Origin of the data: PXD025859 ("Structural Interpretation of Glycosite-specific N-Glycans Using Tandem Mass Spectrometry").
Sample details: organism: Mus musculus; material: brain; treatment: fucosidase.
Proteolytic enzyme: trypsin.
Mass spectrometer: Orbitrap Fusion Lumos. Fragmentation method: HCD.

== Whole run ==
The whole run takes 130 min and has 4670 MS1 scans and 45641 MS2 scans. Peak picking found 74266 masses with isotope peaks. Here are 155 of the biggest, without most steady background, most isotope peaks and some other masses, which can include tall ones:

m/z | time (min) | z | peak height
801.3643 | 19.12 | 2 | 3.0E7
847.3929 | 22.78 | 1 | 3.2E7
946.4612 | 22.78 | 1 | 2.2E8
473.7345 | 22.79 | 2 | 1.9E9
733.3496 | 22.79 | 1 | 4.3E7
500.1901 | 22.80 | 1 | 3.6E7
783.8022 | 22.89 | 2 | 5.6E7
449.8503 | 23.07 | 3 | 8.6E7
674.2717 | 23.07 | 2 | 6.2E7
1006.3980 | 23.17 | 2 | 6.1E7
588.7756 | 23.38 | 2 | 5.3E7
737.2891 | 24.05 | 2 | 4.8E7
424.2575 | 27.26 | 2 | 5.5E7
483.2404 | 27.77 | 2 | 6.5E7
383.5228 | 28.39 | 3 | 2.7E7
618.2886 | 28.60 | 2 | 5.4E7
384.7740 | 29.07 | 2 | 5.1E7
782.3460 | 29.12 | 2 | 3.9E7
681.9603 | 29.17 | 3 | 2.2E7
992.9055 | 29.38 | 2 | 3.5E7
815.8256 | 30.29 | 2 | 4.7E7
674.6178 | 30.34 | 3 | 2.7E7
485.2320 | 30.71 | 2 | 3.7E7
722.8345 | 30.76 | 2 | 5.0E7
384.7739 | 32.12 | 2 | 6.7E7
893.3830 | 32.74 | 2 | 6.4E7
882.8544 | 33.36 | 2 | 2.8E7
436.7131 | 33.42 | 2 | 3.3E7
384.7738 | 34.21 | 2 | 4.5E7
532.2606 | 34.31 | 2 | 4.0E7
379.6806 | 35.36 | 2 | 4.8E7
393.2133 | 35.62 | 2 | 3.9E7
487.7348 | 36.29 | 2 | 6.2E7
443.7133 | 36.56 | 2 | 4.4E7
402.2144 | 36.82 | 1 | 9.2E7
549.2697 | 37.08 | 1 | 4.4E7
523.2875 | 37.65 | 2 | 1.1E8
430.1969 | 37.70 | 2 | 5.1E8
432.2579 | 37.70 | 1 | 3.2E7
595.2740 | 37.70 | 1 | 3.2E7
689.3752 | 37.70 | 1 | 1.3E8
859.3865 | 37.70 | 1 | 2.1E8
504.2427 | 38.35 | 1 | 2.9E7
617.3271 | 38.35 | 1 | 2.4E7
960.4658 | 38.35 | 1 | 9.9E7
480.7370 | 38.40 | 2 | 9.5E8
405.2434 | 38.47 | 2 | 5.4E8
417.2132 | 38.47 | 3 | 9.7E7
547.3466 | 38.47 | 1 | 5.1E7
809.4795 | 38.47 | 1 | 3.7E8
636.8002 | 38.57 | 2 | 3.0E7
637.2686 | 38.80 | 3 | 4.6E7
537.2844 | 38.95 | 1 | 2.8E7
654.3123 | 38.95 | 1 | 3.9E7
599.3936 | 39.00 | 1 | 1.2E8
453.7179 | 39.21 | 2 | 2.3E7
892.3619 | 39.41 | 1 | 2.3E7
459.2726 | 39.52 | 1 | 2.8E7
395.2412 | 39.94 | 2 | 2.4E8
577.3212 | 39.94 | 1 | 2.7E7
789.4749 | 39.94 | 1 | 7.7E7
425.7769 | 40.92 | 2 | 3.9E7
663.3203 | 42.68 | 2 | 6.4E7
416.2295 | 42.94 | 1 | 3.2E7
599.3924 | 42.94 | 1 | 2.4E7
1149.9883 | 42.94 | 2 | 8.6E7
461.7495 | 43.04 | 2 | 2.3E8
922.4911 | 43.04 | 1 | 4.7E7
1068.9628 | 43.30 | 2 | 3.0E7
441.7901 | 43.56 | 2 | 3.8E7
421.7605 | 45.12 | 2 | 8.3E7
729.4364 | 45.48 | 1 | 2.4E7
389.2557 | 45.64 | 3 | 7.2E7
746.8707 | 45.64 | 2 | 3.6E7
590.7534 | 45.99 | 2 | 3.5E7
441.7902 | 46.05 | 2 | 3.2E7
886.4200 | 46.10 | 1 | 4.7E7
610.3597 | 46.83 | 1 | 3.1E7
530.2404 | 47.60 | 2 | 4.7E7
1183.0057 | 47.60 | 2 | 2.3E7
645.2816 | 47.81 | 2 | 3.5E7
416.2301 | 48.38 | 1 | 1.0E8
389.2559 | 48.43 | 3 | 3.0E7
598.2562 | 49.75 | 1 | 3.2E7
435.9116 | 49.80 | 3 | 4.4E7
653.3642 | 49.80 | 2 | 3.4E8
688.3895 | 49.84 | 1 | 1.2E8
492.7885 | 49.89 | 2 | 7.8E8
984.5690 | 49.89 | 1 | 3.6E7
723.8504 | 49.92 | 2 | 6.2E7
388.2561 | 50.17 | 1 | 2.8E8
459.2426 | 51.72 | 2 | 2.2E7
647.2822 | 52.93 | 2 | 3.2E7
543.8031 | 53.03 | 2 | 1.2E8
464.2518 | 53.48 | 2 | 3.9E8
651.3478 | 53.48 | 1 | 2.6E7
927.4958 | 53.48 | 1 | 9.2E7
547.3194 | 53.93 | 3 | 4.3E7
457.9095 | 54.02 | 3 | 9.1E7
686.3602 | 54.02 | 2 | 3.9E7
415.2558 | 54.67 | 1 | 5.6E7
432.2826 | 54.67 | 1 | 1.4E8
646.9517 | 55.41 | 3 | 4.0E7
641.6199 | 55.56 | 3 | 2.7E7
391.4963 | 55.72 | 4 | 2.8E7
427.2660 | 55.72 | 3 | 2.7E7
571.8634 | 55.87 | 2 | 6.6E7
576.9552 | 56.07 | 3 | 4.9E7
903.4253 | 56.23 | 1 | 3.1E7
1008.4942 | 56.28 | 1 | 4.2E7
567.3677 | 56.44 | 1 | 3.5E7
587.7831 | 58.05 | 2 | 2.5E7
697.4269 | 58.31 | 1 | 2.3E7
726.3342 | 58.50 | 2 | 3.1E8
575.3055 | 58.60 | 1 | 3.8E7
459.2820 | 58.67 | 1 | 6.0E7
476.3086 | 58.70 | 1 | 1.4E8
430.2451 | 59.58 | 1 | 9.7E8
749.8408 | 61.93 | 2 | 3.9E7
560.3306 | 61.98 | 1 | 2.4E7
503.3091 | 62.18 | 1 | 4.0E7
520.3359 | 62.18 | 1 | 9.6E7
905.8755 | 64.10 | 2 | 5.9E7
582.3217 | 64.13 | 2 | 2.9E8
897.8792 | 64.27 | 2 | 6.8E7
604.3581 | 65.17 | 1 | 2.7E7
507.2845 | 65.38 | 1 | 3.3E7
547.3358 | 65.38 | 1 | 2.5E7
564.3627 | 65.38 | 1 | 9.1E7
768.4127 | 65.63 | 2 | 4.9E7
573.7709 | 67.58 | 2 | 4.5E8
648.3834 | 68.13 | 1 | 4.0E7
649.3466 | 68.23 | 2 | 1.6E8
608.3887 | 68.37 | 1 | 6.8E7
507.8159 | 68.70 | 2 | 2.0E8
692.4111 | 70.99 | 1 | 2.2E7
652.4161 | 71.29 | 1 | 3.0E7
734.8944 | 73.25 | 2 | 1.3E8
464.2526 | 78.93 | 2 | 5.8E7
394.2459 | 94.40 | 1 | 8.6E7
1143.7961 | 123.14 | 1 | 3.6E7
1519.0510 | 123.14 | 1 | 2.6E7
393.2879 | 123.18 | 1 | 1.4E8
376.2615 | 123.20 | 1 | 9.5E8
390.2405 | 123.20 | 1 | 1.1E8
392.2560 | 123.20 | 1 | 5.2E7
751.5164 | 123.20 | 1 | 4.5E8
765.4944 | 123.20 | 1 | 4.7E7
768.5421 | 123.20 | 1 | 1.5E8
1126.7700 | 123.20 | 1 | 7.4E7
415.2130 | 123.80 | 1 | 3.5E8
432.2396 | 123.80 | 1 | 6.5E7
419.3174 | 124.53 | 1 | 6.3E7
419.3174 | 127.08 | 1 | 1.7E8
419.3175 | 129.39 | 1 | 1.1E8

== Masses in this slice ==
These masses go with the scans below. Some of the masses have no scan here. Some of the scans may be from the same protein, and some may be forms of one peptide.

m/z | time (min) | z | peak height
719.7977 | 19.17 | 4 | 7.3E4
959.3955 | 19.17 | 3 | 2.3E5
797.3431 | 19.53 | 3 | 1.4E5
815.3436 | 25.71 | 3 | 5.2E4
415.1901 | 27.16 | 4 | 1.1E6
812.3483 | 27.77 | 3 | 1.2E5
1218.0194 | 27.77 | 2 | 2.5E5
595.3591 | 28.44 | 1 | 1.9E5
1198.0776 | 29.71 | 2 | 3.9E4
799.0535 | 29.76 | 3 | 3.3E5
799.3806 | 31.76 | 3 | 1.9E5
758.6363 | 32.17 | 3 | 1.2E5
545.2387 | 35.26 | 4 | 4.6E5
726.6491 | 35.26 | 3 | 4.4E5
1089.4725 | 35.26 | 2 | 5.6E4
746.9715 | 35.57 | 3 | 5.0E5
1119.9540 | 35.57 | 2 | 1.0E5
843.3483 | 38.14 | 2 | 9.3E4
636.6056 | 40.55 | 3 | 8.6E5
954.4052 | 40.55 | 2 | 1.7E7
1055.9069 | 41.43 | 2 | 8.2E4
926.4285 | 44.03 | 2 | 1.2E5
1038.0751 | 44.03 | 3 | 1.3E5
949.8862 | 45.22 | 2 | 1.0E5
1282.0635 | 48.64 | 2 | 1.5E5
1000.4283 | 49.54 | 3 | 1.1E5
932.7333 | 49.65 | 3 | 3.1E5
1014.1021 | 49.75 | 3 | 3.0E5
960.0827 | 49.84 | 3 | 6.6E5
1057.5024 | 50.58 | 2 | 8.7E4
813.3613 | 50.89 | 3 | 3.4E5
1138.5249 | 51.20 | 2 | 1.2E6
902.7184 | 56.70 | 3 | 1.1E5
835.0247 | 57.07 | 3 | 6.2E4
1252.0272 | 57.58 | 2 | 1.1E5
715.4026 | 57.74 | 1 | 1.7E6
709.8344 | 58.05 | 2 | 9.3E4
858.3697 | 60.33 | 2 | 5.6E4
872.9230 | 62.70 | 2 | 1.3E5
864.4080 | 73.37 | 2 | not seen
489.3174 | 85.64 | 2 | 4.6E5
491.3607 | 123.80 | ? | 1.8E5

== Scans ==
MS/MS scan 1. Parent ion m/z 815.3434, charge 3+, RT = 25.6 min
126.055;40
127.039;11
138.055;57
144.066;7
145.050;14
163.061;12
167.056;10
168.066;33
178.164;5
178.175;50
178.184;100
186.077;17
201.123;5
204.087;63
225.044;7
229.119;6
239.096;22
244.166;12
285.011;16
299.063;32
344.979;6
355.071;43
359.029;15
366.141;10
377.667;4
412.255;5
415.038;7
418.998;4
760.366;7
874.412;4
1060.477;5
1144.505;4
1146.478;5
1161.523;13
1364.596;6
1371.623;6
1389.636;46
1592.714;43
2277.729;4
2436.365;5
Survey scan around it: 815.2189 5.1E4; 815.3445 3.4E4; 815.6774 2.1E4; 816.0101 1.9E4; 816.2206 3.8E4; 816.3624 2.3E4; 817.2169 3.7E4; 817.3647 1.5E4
Sequences that fit:
  VETGEN[Glycan:HexNAc2Hex4]C[Carbamidomethyl]TSPAPK: high
Protein: Inositol 1,4,5-trisphosphate-gated calcium channel ITPR1 (Itpr1, P11881)
Fragment ions: y2 = 244.166, y4 = 412.255, y7 = 760.366, y8 = 874.412, y10 = 1060.477, y11 = 1161.523, b2 = 229.119, b11 = 1146.478, y11-17 = 1144.505, a2 = 201.123, ox HexNAc fragment = 138.055, ox HexNAc fragment = 144.066, ox HexNAc-2H2O = 168.066, ox HexNAc-H2O = 186.077, ox HexNAc = 204.087, ox HexHexNAc = 366.141, Y0 = 1389.636, Y1 = 1592.714

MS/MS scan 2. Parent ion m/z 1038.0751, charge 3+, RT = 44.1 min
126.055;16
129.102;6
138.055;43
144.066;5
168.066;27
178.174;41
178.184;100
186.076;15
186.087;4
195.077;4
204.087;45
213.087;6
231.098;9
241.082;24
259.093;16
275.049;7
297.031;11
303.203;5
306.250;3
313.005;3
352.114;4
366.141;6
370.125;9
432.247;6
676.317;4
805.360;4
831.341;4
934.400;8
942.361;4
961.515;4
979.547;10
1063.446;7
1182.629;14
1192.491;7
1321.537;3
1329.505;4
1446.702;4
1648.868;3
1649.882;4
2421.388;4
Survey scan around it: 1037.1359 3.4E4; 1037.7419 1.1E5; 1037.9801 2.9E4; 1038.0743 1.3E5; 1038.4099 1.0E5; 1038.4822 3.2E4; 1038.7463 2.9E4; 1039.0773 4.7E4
Sequences that fit:
  EEEEEGEKEEEEEGQEEEEEEDEGVK via the M+1 peak: high
Protein: Neurofilament medium polypeptide (Nefm, P08553)
Fragment ions: y3 = 303.203, y4 = 432.247, y6 = 676.317, y7 = 805.360, y8 = 934.400, y9 = 1063.446, y10 = 1192.491, y11 = 1321.537, b2 = 259.093, y1-18 = 129.102, b2-18 = 241.082, b3-18 = 370.125, b8-18 = 942.361, b11-18 = 1329.505, a2 = 231.098

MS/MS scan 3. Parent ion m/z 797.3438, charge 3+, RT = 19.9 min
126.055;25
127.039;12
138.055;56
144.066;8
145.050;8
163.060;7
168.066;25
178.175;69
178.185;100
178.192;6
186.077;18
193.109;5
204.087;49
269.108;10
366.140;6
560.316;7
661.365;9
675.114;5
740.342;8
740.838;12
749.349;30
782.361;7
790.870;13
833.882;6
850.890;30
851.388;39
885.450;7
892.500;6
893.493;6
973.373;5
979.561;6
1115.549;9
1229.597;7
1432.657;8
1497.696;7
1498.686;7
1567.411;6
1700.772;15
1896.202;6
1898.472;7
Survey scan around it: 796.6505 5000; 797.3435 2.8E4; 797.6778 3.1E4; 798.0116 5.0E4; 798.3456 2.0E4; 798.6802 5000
Sequences that fit:
  HMN[Glycan:HexNAc2Hex3]ETSHTQGSLR: high
Protein: BDNF/NT-3 growth factors receptor (Ntrk2, P15209)
Fragment ions: y5 = 560.316, y6 = 661.365, y8 = 885.450, y10 = 1115.549, y11 = 1229.597, b2 = 269.108, ox HexNAc fragment = 138.055, ox HexNAc fragment = 144.066, ox HexNAc-2H2O = 168.066, ox HexNAc-H2O = 186.077, ox HexNAc = 204.087, ox HexHexNAc = 366.140, Y0^2 = 749.349, Y1^2 = 850.890, Y0 = 1497.696, Y1 = 1700.772, Y1^2 M+1 = 851.388

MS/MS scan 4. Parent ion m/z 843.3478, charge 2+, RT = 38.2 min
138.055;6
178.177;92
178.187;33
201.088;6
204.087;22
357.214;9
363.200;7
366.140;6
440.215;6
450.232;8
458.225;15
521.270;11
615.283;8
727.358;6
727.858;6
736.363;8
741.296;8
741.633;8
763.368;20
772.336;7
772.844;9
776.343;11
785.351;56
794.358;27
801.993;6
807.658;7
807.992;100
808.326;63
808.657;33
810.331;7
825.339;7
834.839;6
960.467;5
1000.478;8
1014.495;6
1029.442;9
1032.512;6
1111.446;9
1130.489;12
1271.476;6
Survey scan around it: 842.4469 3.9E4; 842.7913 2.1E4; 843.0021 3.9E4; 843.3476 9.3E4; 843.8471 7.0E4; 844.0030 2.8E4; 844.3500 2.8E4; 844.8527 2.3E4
Sequences that fit:
  T[Phospho]STSVTS[Phospho]VNQASTSR: very low
  TSTS[Phospho]VTS[Phospho]VNQASTSR: very low
  TS[Phospho]TSVTS[Phospho]VNQASTSR: very low
  TST[Phospho]SVTS[Phospho]VNQASTSR: very low
The fragments leave the site open.
Protein: Gamma-aminobutyric acid type B receptor subunit 2 (Gabbr2, Q80T41)
Fragment ions under the best match: y3 = 363.200, y4 = 450.232, y5 = 521.270, y7 = 763.368, y9 = 1029.442, y10 = 1130.489, y11^2 = 615.283, y10-98 = 1032.512, b5-98 = 458.225, b8-98 = 825.339, p-98^2 = 794.358, p-17^2 = 834.839

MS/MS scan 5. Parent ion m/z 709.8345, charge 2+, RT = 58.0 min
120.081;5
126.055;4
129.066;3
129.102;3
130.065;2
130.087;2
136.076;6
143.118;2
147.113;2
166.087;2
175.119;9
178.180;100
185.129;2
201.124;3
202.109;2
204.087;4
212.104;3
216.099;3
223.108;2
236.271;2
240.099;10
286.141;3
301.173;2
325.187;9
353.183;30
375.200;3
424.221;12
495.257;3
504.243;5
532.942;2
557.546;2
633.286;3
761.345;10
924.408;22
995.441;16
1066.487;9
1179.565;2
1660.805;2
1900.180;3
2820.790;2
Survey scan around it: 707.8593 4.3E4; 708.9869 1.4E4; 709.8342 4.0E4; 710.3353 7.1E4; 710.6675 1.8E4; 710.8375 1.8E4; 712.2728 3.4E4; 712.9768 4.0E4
Sequences that fit:
  [Gln->pyro-Glu]-QQLAAYQEEAER: very high
Protein: Homer protein homolog 1 (Homer1, Q9Z2Y3)
Fragment ions: y1 = 175.119, y3 = 375.200, y4 = 504.243, y5 = 633.286, y6 = 761.345, y7 = 924.408, y8 = 995.441, y9 = 1066.487, y10 = 1179.565, b2 = 240.099, b3 = 353.183, b4 = 424.221, b5 = 495.257, a2 = 212.104, a3 = 325.187, internal LA = 185.129, Y immonium = 136.076

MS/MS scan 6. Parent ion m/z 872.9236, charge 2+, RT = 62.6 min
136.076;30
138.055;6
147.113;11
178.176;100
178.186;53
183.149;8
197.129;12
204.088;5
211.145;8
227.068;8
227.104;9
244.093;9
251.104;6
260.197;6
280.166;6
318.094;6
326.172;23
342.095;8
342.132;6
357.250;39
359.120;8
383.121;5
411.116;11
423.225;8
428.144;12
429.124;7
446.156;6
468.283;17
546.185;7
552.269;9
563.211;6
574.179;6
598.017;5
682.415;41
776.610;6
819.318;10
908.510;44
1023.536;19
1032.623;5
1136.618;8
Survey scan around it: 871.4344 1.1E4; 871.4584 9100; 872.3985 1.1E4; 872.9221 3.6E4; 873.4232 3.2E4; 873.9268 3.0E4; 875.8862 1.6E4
Sequences that fit:
  QDDSYIDPEPVEPLK: very high
Protein: Oxysterol-binding protein-related protein 8 (Osbpl8, B9EJ86)
Fragment ions: y1 = 147.113, y2 = 260.197, y3 = 357.250, y6 = 682.415, y8 = 908.510, y9 = 1023.536, y10 = 1136.618, b2 = 244.093, b3 = 359.120, b4 = 446.156, y4-18 = 468.283, b2-17 = 227.068, b3-17 = 342.095, b4-18 = 428.144, b4-17 = 429.124, b7-18 = 819.318, internal PL-28 = 183.149, internal PV = 197.129, internal PL = 211.145, internal PE = 227.104, internal SY = 251.104, internal DDS = 318.094, internal IDP = 326.172, internal DPE = 342.132, internal PEPV = 423.225, internal PEPVE = 552.269, Y immonium = 136.076

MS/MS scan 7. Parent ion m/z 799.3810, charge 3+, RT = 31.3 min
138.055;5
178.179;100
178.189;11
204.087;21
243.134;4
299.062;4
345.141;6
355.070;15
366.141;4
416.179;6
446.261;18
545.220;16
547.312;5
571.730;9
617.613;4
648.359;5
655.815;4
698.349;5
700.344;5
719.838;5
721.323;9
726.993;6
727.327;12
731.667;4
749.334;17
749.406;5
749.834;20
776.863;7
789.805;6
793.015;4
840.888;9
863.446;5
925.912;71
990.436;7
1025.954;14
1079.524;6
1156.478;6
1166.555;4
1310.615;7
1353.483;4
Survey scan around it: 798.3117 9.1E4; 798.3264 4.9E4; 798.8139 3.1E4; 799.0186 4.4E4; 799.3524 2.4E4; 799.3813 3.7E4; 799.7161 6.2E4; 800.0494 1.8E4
Sequences that fit:
  SVQTNSVQNQGSSSQ[Deamidated]NTTTPTTK: high
  SVQTNSVQNQGSSSQN[Deamidated]TTTPTTK: very low
The fragments leave the site open.
Protein: Inverted formin-2 (Inf2, Q0GNC1)
Fragment ions under the best match: y4 = 446.261, y5 = 547.312, y6 = 648.359, y7 = 749.406, y8 = 863.446, y10 = 1079.524, y11 = 1166.555, y13 = 1310.615, y13^2 = 655.815, y14^2 = 719.838, y15^2 = 776.863, y16^2 = 840.888, b7-18 = 698.349

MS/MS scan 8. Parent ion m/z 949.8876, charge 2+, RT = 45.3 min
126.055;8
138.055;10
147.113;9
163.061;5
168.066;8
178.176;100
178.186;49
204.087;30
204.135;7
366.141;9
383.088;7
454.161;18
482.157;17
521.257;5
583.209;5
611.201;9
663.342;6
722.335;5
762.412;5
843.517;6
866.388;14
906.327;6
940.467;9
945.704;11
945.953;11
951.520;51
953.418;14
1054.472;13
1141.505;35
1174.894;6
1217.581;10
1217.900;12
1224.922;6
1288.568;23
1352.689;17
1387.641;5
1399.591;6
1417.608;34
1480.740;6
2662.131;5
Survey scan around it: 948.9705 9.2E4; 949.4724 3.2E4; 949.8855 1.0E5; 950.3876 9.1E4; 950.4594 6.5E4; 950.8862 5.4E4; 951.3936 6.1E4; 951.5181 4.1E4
Sequences that fit:
  SC[Trioxidation]SGVEFSTSGSSNTDTGK: high
Protein: Non-selective voltage-gated ion channel VDAC2 (Vdac2, Q60930)
Fragment ions: y1 = 147.113, y2 = 204.135, y5 = 521.257, y7 = 722.335, y9 = 866.388, y10 = 953.418, y11 = 1054.472, y12 = 1141.505, y13 = 1288.568, y14 = 1417.608, b4 = 383.088, b5 = 482.157, b6 = 611.201, y14-18 = 1399.591, a5 = 454.161

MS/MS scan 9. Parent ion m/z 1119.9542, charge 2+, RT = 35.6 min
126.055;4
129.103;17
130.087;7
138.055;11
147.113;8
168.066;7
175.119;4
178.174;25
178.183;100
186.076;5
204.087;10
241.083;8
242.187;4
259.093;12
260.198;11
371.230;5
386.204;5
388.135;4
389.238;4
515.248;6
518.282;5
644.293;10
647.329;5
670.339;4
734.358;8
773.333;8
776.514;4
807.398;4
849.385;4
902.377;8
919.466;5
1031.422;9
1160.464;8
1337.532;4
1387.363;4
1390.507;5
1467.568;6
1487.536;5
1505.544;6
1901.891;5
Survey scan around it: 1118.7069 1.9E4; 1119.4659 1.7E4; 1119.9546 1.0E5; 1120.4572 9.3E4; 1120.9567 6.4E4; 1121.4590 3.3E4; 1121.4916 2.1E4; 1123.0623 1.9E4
Sequences that fit:
  KGAEEEEEEEDDDSEEEIK: very high
Protein: Dematin (Dmtn, Q9WV69)
Fragment ions: y1 = 147.113, y2 = 260.198, y3 = 389.238, y4 = 518.282, y5 = 647.329, y6 = 734.358, y7 = 849.385, y11 = 1337.532, b4 = 386.204, b5 = 515.248, b6 = 644.293, b7 = 773.333, b8 = 902.377, b9 = 1031.422, b10 = 1160.464, b12 = 1390.507, b13 = 1505.544, y1-18 = 129.103, y1-17 = 130.087, y2-18 = 242.187, y3-18 = 371.230, b13-18 = 1487.536, internal EEE = 388.135

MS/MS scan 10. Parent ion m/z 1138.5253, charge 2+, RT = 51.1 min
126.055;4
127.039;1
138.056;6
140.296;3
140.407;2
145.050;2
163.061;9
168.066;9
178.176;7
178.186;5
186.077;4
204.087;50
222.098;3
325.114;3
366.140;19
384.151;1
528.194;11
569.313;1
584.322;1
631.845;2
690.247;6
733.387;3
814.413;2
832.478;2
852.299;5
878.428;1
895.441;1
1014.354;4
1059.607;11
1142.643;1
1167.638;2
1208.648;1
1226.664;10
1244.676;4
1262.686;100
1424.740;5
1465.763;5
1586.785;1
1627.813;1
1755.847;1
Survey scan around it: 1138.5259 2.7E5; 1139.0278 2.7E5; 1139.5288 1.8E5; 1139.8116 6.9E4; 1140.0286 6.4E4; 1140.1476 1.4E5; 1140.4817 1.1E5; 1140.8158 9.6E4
Sequences that fit: unknown

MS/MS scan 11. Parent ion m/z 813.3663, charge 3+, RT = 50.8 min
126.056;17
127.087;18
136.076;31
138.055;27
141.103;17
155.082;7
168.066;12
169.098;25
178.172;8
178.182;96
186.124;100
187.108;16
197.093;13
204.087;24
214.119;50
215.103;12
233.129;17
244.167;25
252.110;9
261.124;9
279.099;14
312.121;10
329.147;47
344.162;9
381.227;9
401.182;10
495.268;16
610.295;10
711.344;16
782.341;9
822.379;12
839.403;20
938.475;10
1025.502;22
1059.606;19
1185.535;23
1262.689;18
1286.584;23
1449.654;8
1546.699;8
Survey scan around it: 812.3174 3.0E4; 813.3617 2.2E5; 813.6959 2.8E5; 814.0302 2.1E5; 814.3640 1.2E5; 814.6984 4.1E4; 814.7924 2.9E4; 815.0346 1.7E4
Sequences that fit: none found

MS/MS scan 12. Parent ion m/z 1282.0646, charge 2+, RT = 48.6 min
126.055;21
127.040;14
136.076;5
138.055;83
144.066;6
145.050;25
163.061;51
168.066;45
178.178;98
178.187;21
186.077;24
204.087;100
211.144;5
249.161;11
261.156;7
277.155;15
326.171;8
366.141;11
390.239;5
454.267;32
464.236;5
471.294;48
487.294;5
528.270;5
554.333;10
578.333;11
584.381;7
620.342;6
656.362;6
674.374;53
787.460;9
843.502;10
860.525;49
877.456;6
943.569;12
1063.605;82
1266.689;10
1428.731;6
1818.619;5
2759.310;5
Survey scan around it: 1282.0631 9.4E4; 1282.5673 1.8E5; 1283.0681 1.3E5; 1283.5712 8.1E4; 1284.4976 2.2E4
Sequences that fit:
  IYIPLN[Glycan:HexNAc2Hex8]K: high
Protein: Nicastrin (Ncstn, P57716)
Fragment ions: y2 = 261.156, y4 = 471.294, y5 = 584.381, b2 = 277.155, b3 = 390.239, b4 = 487.294, y4-17 = 454.267, a2 = 249.161, ox HexNAc fragment = 138.055, ox HexNAc fragment = 144.066, ox HexNAc-2H2O = 168.066, ox HexNAc-H2O = 186.077, ox HexNAc = 204.087, ox HexHexNAc = 366.141, Y0 = 860.525, Y1 = 1063.605, Y2 = 1266.689, Y3 = 1428.731, internal IP = 211.144, Y immonium = 136.076

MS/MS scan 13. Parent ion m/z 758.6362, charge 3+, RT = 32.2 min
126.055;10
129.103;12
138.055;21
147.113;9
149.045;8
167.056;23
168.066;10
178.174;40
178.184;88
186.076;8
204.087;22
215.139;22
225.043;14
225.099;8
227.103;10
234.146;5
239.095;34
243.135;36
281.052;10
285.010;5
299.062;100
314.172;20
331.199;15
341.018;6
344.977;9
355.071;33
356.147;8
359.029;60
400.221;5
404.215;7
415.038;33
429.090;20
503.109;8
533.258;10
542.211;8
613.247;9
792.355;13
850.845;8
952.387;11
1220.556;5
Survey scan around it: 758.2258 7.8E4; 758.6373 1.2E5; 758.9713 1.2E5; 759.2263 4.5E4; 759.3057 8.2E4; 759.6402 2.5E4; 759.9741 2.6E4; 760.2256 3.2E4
Sequences that fit:
  LEAVSHTSDM[Oxidation]HC[Carbamidomethyl]GYGDS[Phospho]PSK: high
Protein: Adenylyl cyclase-associated protein 1 (Cap1, P40124)
Fragment ions: y1 = 147.113, y2 = 234.146, y3 = 331.199, b2 = 243.135, b3 = 314.172, y1-18 = 129.103, y4-98 = 400.221, y8-98 = 792.355, y9-98 = 952.387, a2 = 215.139

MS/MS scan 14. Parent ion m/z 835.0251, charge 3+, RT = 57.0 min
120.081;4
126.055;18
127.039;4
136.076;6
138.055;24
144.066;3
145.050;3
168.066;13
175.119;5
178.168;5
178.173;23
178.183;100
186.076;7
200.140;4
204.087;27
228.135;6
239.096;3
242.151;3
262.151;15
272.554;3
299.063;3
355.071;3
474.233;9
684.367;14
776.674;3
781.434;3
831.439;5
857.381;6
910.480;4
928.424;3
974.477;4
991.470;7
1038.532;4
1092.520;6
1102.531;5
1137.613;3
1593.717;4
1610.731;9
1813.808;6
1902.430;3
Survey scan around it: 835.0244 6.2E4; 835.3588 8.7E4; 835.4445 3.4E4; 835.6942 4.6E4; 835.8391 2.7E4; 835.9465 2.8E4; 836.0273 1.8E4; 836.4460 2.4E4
Sequences that fit:
  FEN[Glycan:HexNAc2Hex3]QTC[Carbamidomethyl]FPLPDSR: high
Protein: Versican core protein (Vcan, Q62059)
Fragment ions: y1 = 175.119, y2 = 262.151, y4 = 474.233, y6 = 684.367, y7 = 831.439, y8 = 991.470, y9 = 1092.520, ox HexNAc fragment = 138.055, ox HexNAc fragment = 144.066, ox HexNAc-2H2O = 168.066, ox HexNAc-H2O = 186.076, ox HexNAc = 204.087, Y0 = 1610.731, Y1 = 1813.808, F immonium = 120.081

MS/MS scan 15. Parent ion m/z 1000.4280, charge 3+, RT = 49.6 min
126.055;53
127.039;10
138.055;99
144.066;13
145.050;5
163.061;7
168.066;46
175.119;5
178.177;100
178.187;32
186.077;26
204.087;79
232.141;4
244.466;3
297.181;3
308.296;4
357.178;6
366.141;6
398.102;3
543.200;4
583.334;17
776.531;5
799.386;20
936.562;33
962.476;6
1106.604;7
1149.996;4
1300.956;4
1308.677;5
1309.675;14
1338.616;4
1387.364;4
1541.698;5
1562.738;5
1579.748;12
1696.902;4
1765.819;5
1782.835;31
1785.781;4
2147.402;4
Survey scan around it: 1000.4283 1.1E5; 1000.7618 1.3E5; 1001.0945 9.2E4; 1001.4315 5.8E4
Sequences that fit:
  IQDFN[Glycan:HexNAc3Hex5]YTDHTLGR: high
Protein: Gamma-aminobutyric acid type B receptor subunit 2 (Gabbr2, Q80T41)
Fragment ions: y1 = 175.119, y2 = 232.141, y5 = 583.334, y8 = 962.476, y11 = 1338.616, b3 = 357.178, ox HexNAc fragment = 138.055, ox HexNAc fragment = 144.066, ox HexNAc-2H2O = 168.066, ox HexNAc-H2O = 186.077, ox HexNAc = 204.087, ox HexHexNAc = 366.141, Y0 = 1579.748, Y1 = 1782.835

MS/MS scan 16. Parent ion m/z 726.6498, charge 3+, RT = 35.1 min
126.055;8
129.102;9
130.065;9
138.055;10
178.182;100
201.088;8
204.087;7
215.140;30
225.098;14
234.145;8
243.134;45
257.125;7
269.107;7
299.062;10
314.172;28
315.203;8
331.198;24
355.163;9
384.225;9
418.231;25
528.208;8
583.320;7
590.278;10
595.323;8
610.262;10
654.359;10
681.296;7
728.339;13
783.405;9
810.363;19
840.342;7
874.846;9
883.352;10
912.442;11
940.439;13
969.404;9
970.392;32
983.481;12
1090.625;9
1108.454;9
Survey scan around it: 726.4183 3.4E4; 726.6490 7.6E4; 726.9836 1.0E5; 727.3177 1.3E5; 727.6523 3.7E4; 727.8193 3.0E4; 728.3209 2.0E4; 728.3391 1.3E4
Relative to scan 13, the neutral mass is about 95.96 Da lighter. The peaks in common include that scan's b2, b3, y2 and y3.
Sequences that fit:
  LEAVSHTSDMHC[Carbamidomethyl]GYGDSPSK: very high
Protein: Adenylyl cyclase-associated protein 1 (Cap1, P40124)
Fragment ions: y2 = 234.145, y3 = 331.198, y4 = 418.231, y6 = 590.278, y8 = 810.363, y9 = 970.392, y16^2 = 883.352, b2 = 243.134, b3 = 314.172, b9 = 940.439, y1-18 = 129.102, a2 = 215.140, a9 = 912.442, internal EA = 201.088, internal SH = 225.098, internal MH = 269.107

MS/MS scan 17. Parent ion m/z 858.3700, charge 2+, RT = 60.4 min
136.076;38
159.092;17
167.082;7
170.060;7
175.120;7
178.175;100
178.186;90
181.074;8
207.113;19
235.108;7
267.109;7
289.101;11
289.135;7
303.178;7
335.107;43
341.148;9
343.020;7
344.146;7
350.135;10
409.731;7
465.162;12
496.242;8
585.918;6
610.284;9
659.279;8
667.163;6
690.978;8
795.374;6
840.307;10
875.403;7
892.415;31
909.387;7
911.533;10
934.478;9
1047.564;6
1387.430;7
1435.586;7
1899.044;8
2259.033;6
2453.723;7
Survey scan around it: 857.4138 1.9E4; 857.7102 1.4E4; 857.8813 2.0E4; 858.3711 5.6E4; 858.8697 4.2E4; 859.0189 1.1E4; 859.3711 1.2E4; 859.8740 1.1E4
Sequences that fit:
  YADDIDMPGQNFDSK: very high
Protein: Pre-mRNA-splicing factor SLU7 (Slu7, Q8BHJ9)
Fragment ions: y4 = 496.242, y5 = 610.284, y8 = 892.415, b2 = 235.108, b3 = 350.135, b4 = 465.162, a2 = 207.113, internal DDI = 344.146, internal PGQNFD = 659.279, Y immonium = 136.076

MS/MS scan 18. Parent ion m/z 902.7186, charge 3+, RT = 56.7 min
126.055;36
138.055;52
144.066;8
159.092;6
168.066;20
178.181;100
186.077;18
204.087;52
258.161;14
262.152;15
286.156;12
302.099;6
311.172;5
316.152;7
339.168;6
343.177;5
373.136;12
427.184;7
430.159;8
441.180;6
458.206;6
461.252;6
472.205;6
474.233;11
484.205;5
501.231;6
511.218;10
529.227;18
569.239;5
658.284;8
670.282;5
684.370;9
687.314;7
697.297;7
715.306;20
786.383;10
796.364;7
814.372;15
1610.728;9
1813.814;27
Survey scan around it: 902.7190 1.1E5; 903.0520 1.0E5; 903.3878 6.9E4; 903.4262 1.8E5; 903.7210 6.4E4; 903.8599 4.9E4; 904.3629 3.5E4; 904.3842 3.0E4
Sequences that fit:
  FEN[Glycan:HexNAc3Hex3]QTC[Carbamidomethyl]FPLPDSR: high
Protein: Versican core protein (Vcan, Q62059)
Fragment ions: y2 = 262.152, y4 = 474.233, y6 = 684.370, ox HexNAc fragment = 138.055, ox HexNAc fragment = 144.066, ox HexNAc-2H2O = 168.066, ox HexNAc-H2O = 186.077, ox HexNAc = 204.087, Y0 = 1610.728, Y1 = 1813.814

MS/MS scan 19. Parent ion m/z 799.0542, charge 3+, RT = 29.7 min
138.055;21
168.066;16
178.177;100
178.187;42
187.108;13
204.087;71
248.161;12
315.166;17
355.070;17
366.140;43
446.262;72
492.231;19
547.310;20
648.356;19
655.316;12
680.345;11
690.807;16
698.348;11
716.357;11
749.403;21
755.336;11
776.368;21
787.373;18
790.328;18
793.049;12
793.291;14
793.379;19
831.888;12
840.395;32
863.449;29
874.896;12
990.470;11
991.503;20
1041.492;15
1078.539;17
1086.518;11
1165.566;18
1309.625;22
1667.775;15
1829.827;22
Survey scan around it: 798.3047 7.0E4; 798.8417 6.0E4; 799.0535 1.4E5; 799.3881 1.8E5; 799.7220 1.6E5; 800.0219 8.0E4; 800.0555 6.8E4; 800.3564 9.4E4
Against scan 7, the neutral mass is about 0.98 Da lighter. Recurring here: that scan's y4, y5, y6, y7 and y8. Shifted by that mass, divided by the ion's charge: scan 7's y10 to 1078.539, y11 to 1165.566, y13 to 1309.625, y13^2 to 655.316, y15^2 to 776.368.
Sequences that fit:
  SVQTNSVQNQGSSSQNTTTPTTK: very high
Protein: Inverted formin-2 (Inf2, Q0GNC1)
Fragment ions: y2 = 248.161, y4 = 446.262, y5 = 547.310, y6 = 648.356, y7 = 749.403, y8 = 863.449, y9 = 991.503, y10 = 1078.539, y11 = 1165.566, y13 = 1309.625, y13^2 = 655.316, y15^2 = 776.368, y16^2 = 840.395, y19^2 = 990.470, b2 = 187.108, b3 = 315.166, b7 = 716.357, b10 = 1086.518, y16-17^2 = 831.888, b7-18 = 698.348, p-18^3 = 793.049, p-17^3 = 793.379

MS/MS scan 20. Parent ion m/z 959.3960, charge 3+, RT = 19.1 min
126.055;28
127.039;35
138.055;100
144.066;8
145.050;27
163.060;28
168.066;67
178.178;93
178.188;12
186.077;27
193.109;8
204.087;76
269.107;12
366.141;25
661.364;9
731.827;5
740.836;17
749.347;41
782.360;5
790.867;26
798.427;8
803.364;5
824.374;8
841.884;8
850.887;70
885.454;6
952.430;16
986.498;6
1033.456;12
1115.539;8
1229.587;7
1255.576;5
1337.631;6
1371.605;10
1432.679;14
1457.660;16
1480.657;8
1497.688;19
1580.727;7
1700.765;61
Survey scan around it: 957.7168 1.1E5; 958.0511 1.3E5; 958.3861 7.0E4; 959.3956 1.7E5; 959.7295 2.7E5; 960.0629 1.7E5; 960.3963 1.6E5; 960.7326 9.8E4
Sequences that fit:
  HMN[Glycan:HexNAc2Hex6]ETSHTQGSLR: high
Protein: BDNF/NT-3 growth factors receptor (Ntrk2, P15209)
Fragment ions: y6 = 661.364, y7 = 798.427, y8 = 885.454, y9 = 986.498, y10 = 1115.539, y11 = 1229.587, b2 = 269.107, ox HexNAc fragment = 138.055, ox HexNAc fragment = 144.066, ox HexNAc-2H2O = 168.066, ox HexNAc-H2O = 186.077, ox HexNAc = 204.087, ox HexHexNAc = 366.141, Y0^2 = 749.347, Y1^2 = 850.887, Y2^2 = 952.430, Y3^2 = 1033.456, Y0 = 1497.688, Y1 = 1700.765

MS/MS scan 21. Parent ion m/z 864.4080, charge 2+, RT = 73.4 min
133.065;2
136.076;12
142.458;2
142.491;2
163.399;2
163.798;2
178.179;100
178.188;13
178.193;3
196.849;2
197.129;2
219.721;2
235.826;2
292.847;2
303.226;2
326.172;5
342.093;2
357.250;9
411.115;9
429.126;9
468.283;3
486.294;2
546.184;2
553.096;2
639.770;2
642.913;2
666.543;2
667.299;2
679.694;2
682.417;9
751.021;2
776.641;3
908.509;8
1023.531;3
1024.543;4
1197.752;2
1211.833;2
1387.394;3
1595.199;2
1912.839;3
Relative to scan 6, this peptide measures about 17.03 Da lighter. Recurring here: that scan's y3, y6, y8 and y9. Shifted by that mass: that scan's b3 to 342.093, b4 to 429.126.
Sequences that fit:
  [Gln->pyro-Glu]-QDDSYIDPEPVEPLK: very high
Protein: Oxysterol-binding protein-related protein 8 (Osbpl8, B9EJ86)
Fragment ions: y3 = 357.250, y4 = 486.294, y6 = 682.417, y8 = 908.509, y9 = 1023.531, b3 = 342.093, b4 = 429.126, y4-18 = 468.283, b4-18 = 411.115, internal IDP = 326.172, Y immonium = 136.076, y9 M+1 = 1024.543

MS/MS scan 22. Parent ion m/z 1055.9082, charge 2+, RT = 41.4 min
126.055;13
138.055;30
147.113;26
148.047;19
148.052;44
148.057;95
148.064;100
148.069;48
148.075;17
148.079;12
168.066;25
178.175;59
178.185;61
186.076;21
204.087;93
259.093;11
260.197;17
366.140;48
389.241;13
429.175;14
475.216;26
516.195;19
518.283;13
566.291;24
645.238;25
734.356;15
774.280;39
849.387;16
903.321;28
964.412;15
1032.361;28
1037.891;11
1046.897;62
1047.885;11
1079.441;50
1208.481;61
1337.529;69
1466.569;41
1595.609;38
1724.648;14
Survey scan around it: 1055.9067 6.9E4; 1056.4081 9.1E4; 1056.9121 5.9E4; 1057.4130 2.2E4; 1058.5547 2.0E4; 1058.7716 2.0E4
Relative to scan 9, the neutral mass is about 128.09 Da lighter. Recurring here: scan 9's y1, y2, y3, y4, y6, y7 and y11. Moved by the same mass: scan 9's b6 to 516.195 (b5 here), b7 to 645.238 (b6 here), b8 to 774.280 (b7 here), b9 to 903.321 (b8 here), b10 to 1032.361 (b9 here).
Sequences that fit:
  GAEEEEEEEDDDSEEEIK: very high
Protein: Dematin (Dmtn, Q9WV69)
Fragment ions: y1 = 147.113, y2 = 260.197, y3 = 389.241, y4 = 518.283, y6 = 734.356, y7 = 849.387, y8 = 964.412, y9 = 1079.441, y10 = 1208.481, y11 = 1337.529, y12 = 1466.569, y13 = 1595.609, y14 = 1724.648, b5 = 516.195, b6 = 645.238, b7 = 774.280, b8 = 903.321, b9 = 1032.361, p-18^2 = 1046.897, internal EE = 259.093

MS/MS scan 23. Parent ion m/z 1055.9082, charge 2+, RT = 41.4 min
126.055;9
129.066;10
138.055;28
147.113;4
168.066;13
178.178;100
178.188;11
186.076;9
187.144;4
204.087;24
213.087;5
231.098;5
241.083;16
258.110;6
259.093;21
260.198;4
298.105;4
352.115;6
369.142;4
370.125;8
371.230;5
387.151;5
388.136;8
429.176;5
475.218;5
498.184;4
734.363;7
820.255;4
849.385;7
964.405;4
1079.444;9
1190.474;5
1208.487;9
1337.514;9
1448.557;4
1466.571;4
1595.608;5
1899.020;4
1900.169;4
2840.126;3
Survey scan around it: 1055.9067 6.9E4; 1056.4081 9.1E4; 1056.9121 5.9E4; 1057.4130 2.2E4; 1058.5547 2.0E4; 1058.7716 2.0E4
Same precursor as scan 22 and at about the same time. Recurring here: scan 22's y6, y7, y8, y9, y10, y11, y12 and y13.
Sequences that fit:
  GAEEEEEEEDDDSEEEIK: very high
Protein: Dematin (Dmtn, Q9WV69)
Fragment ions: y1 = 147.113, y2 = 260.198, y6 = 734.363, y7 = 849.385, y8 = 964.405, y9 = 1079.444, y10 = 1208.487, y11 = 1337.514, y12 = 1466.571, y13 = 1595.608, b2 = 129.066, b3 = 258.110, b4 = 387.151, y3-18 = 371.230, y10-18 = 1190.474, y12-18 = 1448.557, b4-18 = 369.142, b5-18 = 498.184, internal EEE-18 = 370.125, internal EEE = 388.136

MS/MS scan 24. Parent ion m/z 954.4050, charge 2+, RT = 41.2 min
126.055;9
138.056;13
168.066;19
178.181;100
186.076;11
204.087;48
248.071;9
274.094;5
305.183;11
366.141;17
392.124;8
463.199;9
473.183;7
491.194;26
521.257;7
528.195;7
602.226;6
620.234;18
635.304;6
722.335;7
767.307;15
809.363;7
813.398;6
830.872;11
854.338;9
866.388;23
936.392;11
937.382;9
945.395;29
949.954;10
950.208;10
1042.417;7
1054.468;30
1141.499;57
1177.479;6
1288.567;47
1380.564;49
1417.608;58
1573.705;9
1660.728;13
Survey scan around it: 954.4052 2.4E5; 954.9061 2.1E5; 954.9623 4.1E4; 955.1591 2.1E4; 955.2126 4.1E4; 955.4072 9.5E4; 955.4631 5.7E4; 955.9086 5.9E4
Compared with scan 8, the neutral mass is about 9.03 Da heavier. The peaks in common include that scan's y5, y7, y9, y11, y12, y13 and y14. Shifted by that mass: that scan's b4 to 392.124, b5 to 491.194, b6 to 620.234.
Sequences that fit:
  SC[Carbamidomethyl]SGVEFSTSGSSNTDTGK: very high
Protein: Non-selective voltage-gated ion channel VDAC2 (Vdac2, Q60930)
Fragment ions: y3 = 305.183, y5 = 521.257, y6 = 635.304, y7 = 722.335, y8 = 809.363, y9 = 866.388, y11 = 1054.468, y12 = 1141.499, y13 = 1288.567, y14 = 1417.608, y16 = 1573.705, y17 = 1660.728, y17^2 = 830.872, b2 = 248.071, b4 = 392.124, b5 = 491.194, b6 = 620.234, b7 = 767.307, b8 = 854.338, b10 = 1042.417, y10-17 = 936.392, b5-18 = 473.183, b6-18 = 602.226, b9-18 = 937.382, a5 = 463.199, p-18^2 = 945.395

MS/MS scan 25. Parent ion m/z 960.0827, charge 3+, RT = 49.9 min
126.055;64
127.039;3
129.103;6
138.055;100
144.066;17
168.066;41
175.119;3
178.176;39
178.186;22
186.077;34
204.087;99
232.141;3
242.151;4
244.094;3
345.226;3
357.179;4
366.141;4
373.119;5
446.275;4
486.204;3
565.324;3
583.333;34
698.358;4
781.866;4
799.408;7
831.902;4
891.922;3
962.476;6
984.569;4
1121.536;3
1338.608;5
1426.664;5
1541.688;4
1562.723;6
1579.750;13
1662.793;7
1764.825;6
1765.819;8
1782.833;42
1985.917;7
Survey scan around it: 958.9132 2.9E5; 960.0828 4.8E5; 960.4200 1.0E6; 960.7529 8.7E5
Sequences that fit:
  IQDFN[Glycan:HexNAc4Hex3]YTDHTLGR: high
Protein: Gamma-aminobutyric acid type B receptor subunit 2 (Gabbr2, Q80T41)
Fragment ions: y1 = 175.119, y2 = 232.141, y3 = 345.226, y4 = 446.275, y5 = 583.333, y6 = 698.358, y7 = 799.408, y8 = 962.476, y11 = 1338.608, b2 = 242.151, b3 = 357.179, y5-18 = 565.324, ox HexNAc fragment = 138.055, ox HexNAc fragment = 144.066, ox HexNAc-2H2O = 168.066, ox HexNAc-H2O = 186.077, ox HexNAc = 204.087, ox HexHexNAc = 366.141, Y1^2 = 891.922, Y0 = 1579.750, Y1 = 1782.833, Y2 = 1985.917, internal QD = 244.094

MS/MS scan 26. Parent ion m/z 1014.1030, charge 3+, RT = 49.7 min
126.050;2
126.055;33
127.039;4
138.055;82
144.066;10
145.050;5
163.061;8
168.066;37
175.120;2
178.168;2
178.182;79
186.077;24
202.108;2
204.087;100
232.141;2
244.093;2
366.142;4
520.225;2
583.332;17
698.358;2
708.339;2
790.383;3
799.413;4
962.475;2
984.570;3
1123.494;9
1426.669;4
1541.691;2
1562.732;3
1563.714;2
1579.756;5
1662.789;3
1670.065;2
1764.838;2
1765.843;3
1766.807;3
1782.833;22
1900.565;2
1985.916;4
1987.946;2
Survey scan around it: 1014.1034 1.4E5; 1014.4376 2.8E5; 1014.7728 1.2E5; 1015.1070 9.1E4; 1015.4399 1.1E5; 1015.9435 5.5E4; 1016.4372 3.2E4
Sequences that fit:
  IQDFN[Glycan:HexNAc4Hex4]YTDHTLGR: high
Protein: Gamma-aminobutyric acid type B receptor subunit 2 (Gabbr2, Q80T41)
Fragment ions: y1 = 175.120, y2 = 232.141, y5 = 583.332, y6 = 698.358, y7 = 799.413, y8 = 962.475, ox HexNAc fragment = 138.055, ox HexNAc fragment = 144.066, ox HexNAc-2H2O = 168.066, ox HexNAc-H2O = 186.077, ox HexNAc = 204.087, ox HexHexNAc = 366.142, Y0^2 = 790.383, Y0 = 1579.756, Y1 = 1782.833, Y2 = 1985.916, internal QD = 244.093

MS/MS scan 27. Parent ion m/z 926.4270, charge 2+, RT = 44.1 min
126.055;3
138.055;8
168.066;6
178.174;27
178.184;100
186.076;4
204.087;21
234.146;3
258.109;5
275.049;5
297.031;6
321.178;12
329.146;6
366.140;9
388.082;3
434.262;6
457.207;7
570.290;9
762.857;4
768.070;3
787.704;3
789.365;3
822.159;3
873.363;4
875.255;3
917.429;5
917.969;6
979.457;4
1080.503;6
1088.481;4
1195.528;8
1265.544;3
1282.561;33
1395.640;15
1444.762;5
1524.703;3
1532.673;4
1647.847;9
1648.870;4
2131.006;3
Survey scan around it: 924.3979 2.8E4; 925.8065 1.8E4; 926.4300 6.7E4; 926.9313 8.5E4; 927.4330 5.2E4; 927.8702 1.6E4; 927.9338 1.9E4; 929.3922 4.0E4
Sequences that fit:
  GAEAQLSDTC[Carbamidomethyl]QQEISSK: very high
Protein: Rho GTPase-activating protein 33 (Arhgap33, Q80YF9)
Fragment ions: y2 = 234.146, y3 = 321.178, y4 = 434.262, y8 = 979.457, y9 = 1080.503, y10 = 1195.528, y11 = 1282.561, y12 = 1395.640, b3 = 258.109, b4 = 329.146, b5 = 457.207, b6 = 570.290, y11-17 = 1265.544, y14-17^2 = 789.365, p-18^2 = 917.429

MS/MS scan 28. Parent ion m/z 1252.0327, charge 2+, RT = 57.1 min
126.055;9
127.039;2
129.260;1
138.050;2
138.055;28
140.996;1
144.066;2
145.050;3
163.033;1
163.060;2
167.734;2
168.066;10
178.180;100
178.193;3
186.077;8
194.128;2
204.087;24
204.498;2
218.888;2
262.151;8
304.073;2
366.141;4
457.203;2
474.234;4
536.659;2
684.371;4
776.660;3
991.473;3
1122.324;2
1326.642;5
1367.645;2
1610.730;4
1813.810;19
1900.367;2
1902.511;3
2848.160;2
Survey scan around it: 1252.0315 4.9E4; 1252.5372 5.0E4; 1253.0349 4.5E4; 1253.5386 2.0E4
Sequences that fit:
  FEN[Glycan:HexNAc2Hex3]QTC[Carbamidomethyl]FPLPDSR: high
Protein: Versican core protein (Vcan, Q62059)
Fragment ions: y2 = 262.151, y4 = 474.234, y6 = 684.371, y8 = 991.473, y4-17 = 457.203, ox HexNAc fragment = 138.055, ox HexNAc fragment = 144.066, ox HexNAc-2H2O = 168.066, ox HexNAc-H2O = 186.077, ox HexNAc = 204.087, ox HexHexNAc = 366.141, Y0 = 1610.730, Y1 = 1813.810

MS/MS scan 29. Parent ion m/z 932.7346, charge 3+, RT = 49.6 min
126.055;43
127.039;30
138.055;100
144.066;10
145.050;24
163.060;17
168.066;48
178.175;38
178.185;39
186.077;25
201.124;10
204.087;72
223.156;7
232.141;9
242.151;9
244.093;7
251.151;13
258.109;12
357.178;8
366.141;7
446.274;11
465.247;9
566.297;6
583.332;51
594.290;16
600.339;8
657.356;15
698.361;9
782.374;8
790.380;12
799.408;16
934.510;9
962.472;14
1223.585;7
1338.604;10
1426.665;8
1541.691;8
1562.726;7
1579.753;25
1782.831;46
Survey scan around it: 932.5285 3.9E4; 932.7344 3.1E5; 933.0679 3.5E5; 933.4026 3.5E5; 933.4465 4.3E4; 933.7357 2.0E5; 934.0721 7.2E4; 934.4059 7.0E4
Sequences that fit:
  IQDFN[Glycan:HexNAc2Hex5]YTDHTLGR: high
Protein: Gamma-aminobutyric acid type B receptor subunit 2 (Gabbr2, Q80T41)
Fragment ions: y2 = 232.141, y4 = 446.274, y5 = 583.332, y6 = 698.361, y7 = 799.408, y8 = 962.472, y10 = 1223.585, y11 = 1338.604, b2 = 242.151, b3 = 357.178, ox HexNAc fragment = 138.055, ox HexNAc fragment = 144.066, ox HexNAc-2H2O = 168.066, ox HexNAc-H2O = 186.077, ox HexNAc = 204.087, ox HexHexNAc = 366.141, Y0^2 = 790.380, Y0 = 1579.753, Y1 = 1782.831, internal QD = 244.093

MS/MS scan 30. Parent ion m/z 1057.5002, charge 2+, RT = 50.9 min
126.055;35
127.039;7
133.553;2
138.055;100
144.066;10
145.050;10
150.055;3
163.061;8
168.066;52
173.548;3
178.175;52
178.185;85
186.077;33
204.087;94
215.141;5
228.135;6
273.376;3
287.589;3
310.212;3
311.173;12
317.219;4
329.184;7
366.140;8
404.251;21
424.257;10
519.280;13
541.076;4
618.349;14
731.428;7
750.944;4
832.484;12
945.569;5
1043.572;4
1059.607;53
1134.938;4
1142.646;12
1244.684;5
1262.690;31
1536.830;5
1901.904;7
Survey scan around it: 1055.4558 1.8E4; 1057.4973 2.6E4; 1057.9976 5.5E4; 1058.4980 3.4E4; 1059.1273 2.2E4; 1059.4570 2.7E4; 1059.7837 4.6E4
Sequences that fit:
  NLTIVDSGLK with an N-glycan of about 1054 Da, composition not settled: high
Protein: BDNF/NT-3 growth factors receptor (Ntrk2, P15209)
Fragment ions: y3 = 317.219, y4 = 404.251, y5 = 519.280, y6 = 618.349, y7 = 731.428, y8 = 832.484, y9 = 945.569, b2 = 228.135, b3 = 329.184, b3-18 = 311.173, b4-18 = 424.257, ox HexNAc fragment = 138.055, ox HexNAc fragment = 144.066, ox HexNAc-2H2O = 168.066, ox HexNAc-H2O = 186.077, ox HexNAc = 204.087, ox HexHexNAc = 366.140, Y0 = 1059.607, Y1 = 1262.690, internal LT = 215.141

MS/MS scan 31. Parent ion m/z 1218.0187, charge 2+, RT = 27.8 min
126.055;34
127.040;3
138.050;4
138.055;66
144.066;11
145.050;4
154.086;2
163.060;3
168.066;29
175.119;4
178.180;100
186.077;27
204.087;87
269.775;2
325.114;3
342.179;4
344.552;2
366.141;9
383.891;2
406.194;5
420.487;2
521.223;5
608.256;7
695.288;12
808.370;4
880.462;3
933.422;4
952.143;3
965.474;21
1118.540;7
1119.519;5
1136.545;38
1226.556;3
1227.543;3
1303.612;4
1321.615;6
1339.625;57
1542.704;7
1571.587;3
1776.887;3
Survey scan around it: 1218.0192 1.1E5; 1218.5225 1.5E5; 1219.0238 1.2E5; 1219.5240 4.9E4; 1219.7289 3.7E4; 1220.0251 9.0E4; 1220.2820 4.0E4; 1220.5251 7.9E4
Sequences that fit:
  ITN[Glycan:HexNAc4Hex3]ISSDDSGK: high
Protein: BDNF/NT-3 growth factors receptor (Ntrk2, P15209)
Fragment ions: y4 = 406.194, y5 = 521.223, y6 = 608.256, y7 = 695.288, y8 = 808.370, b9 = 933.422, ox HexNAc fragment = 138.055, ox HexNAc fragment = 144.066, ox HexNAc-2H2O = 168.066, ox HexNAc-H2O = 186.077, ox HexNAc = 204.087, ox HexHexNAc = 366.141, Y0 = 1136.545, Y1 = 1339.625, Y2 = 1542.704

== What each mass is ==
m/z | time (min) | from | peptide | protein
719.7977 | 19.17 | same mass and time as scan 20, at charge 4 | HMN[Glycan:HexNAc2Hex6]ETSHTQGSLR | Ntrk2
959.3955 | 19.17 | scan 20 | HMN[Glycan:HexNAc2Hex6]ETSHTQGSLR | Ntrk2
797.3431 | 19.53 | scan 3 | HMN[Glycan:HexNAc2Hex3]ETSHTQGSLR | Ntrk2
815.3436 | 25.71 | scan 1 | VETGEN[Glycan:HexNAc2Hex4]C[Carbamidomethyl]TSPAPK | Itpr1
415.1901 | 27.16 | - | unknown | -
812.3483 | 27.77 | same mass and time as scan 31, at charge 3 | ITN[Glycan:HexNAc4Hex3]ISSDDSGK | Ntrk2
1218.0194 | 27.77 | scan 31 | ITN[Glycan:HexNAc4Hex3]ISSDDSGK | Ntrk2
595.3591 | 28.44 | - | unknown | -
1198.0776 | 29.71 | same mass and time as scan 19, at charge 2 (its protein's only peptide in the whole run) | SVQTNSVQNQGSSSQNTTTPTTK | Inf2 (rests on one peptide)
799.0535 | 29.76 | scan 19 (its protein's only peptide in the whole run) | SVQTNSVQNQGSSSQNTTTPTTK | Inf2 (rests on one peptide)
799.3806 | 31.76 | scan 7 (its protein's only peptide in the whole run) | SVQTNSVQNQGSSSQ[Deamidated]NTTTPTTK (site uncertain) | Inf2 (rests on one peptide)
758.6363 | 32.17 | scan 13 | LEAVSHTSDM[Oxidation]HC[Carbamidomethyl]GYGDS[Phospho]PSK | Cap1
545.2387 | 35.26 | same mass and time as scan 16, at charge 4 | LEAVSHTSDMHC[Carbamidomethyl]GYGDSPSK | Cap1
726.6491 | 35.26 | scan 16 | LEAVSHTSDMHC[Carbamidomethyl]GYGDSPSK | Cap1
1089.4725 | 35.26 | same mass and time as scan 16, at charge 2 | LEAVSHTSDMHC[Carbamidomethyl]GYGDSPSK | Cap1
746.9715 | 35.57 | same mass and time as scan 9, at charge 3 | KGAEEEEEEEDDDSEEEIK | Dmtn
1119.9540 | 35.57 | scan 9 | KGAEEEEEEEDDDSEEEIK | Dmtn
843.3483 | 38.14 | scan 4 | T[Phospho]STSVTS[Phospho]VNQASTSR (site uncertain) | Gabbr2
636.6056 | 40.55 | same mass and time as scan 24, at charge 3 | SC[Carbamidomethyl]SGVEFSTSGSSNTDTGK | Vdac2
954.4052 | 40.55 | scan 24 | SC[Carbamidomethyl]SGVEFSTSGSSNTDTGK | Vdac2
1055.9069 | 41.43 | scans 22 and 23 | GAEEEEEEEDDDSEEEIK | Dmtn
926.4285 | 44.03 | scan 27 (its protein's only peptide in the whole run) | GAEAQLSDTC[Carbamidomethyl]QQEISSK | Arhgap33 (rests on one peptide)
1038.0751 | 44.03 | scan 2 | EEEEEGEKEEEEEGQEEEEEEDEGVK via the M+1 peak | Nefm
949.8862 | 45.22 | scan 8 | SC[Trioxidation]SGVEFSTSGSSNTDTGK | Vdac2
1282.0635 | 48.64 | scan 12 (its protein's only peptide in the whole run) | IYIPLN[Glycan:HexNAc2Hex8]K | Ncstn (rests on one peptide)
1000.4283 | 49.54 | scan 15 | IQDFN[Glycan:HexNAc3Hex5]YTDHTLGR | Gabbr2
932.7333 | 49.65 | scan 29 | IQDFN[Glycan:HexNAc2Hex5]YTDHTLGR | Gabbr2
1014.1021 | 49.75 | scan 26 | IQDFN[Glycan:HexNAc4Hex4]YTDHTLGR | Gabbr2
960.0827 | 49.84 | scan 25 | IQDFN[Glycan:HexNAc4Hex3]YTDHTLGR | Gabbr2
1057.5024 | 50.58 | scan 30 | NLTIVDSGLK, glycosylated (about 1054 Da of glycan, composition uncertain) | Ntrk2
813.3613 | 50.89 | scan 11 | unknown | -
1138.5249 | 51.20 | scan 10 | unknown | -
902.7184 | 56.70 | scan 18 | FEN[Glycan:HexNAc3Hex3]QTC[Carbamidomethyl]FPLPDSR | Vcan
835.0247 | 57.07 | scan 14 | FEN[Glycan:HexNAc2Hex3]QTC[Carbamidomethyl]FPLPDSR | Vcan
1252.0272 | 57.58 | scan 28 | FEN[Glycan:HexNAc2Hex3]QTC[Carbamidomethyl]FPLPDSR | Vcan
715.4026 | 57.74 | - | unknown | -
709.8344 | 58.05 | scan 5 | [Gln->pyro-Glu]-QQLAAYQEEAER | Homer1
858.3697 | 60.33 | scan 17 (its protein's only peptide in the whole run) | YADDIDMPGQNFDSK | Slu7 (rests on one peptide)
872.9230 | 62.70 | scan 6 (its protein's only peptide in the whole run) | QDDSYIDPEPVEPLK | Osbpl8 (rests on one peptide)
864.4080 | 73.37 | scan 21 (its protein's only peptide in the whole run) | [Gln->pyro-Glu]-QDDSYIDPEPVEPLK | Osbpl8 (rests on one peptide)
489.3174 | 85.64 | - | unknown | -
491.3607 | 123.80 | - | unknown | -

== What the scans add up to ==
- Scans 3, 20, 30 and 31: 3 peptides of BDNF/NT-3 growth factors receptor (Ntrk2, P15209). These scans cover residues 95-104 and 239-262 of its 821 residues.
- Scans 4, 15, 25, 26 and 29: 2 peptides of Gamma-aminobutyric acid type B receptor subunit 2 (Gabbr2, Q80T41). These scans cover residues 384-396 and 772-786 of its 940 residues.
- Scans 9, 22 and 23: 2 peptides of Dematin (Dmtn, Q9WV69). These scans cover residues 213-231 of its 405 residues.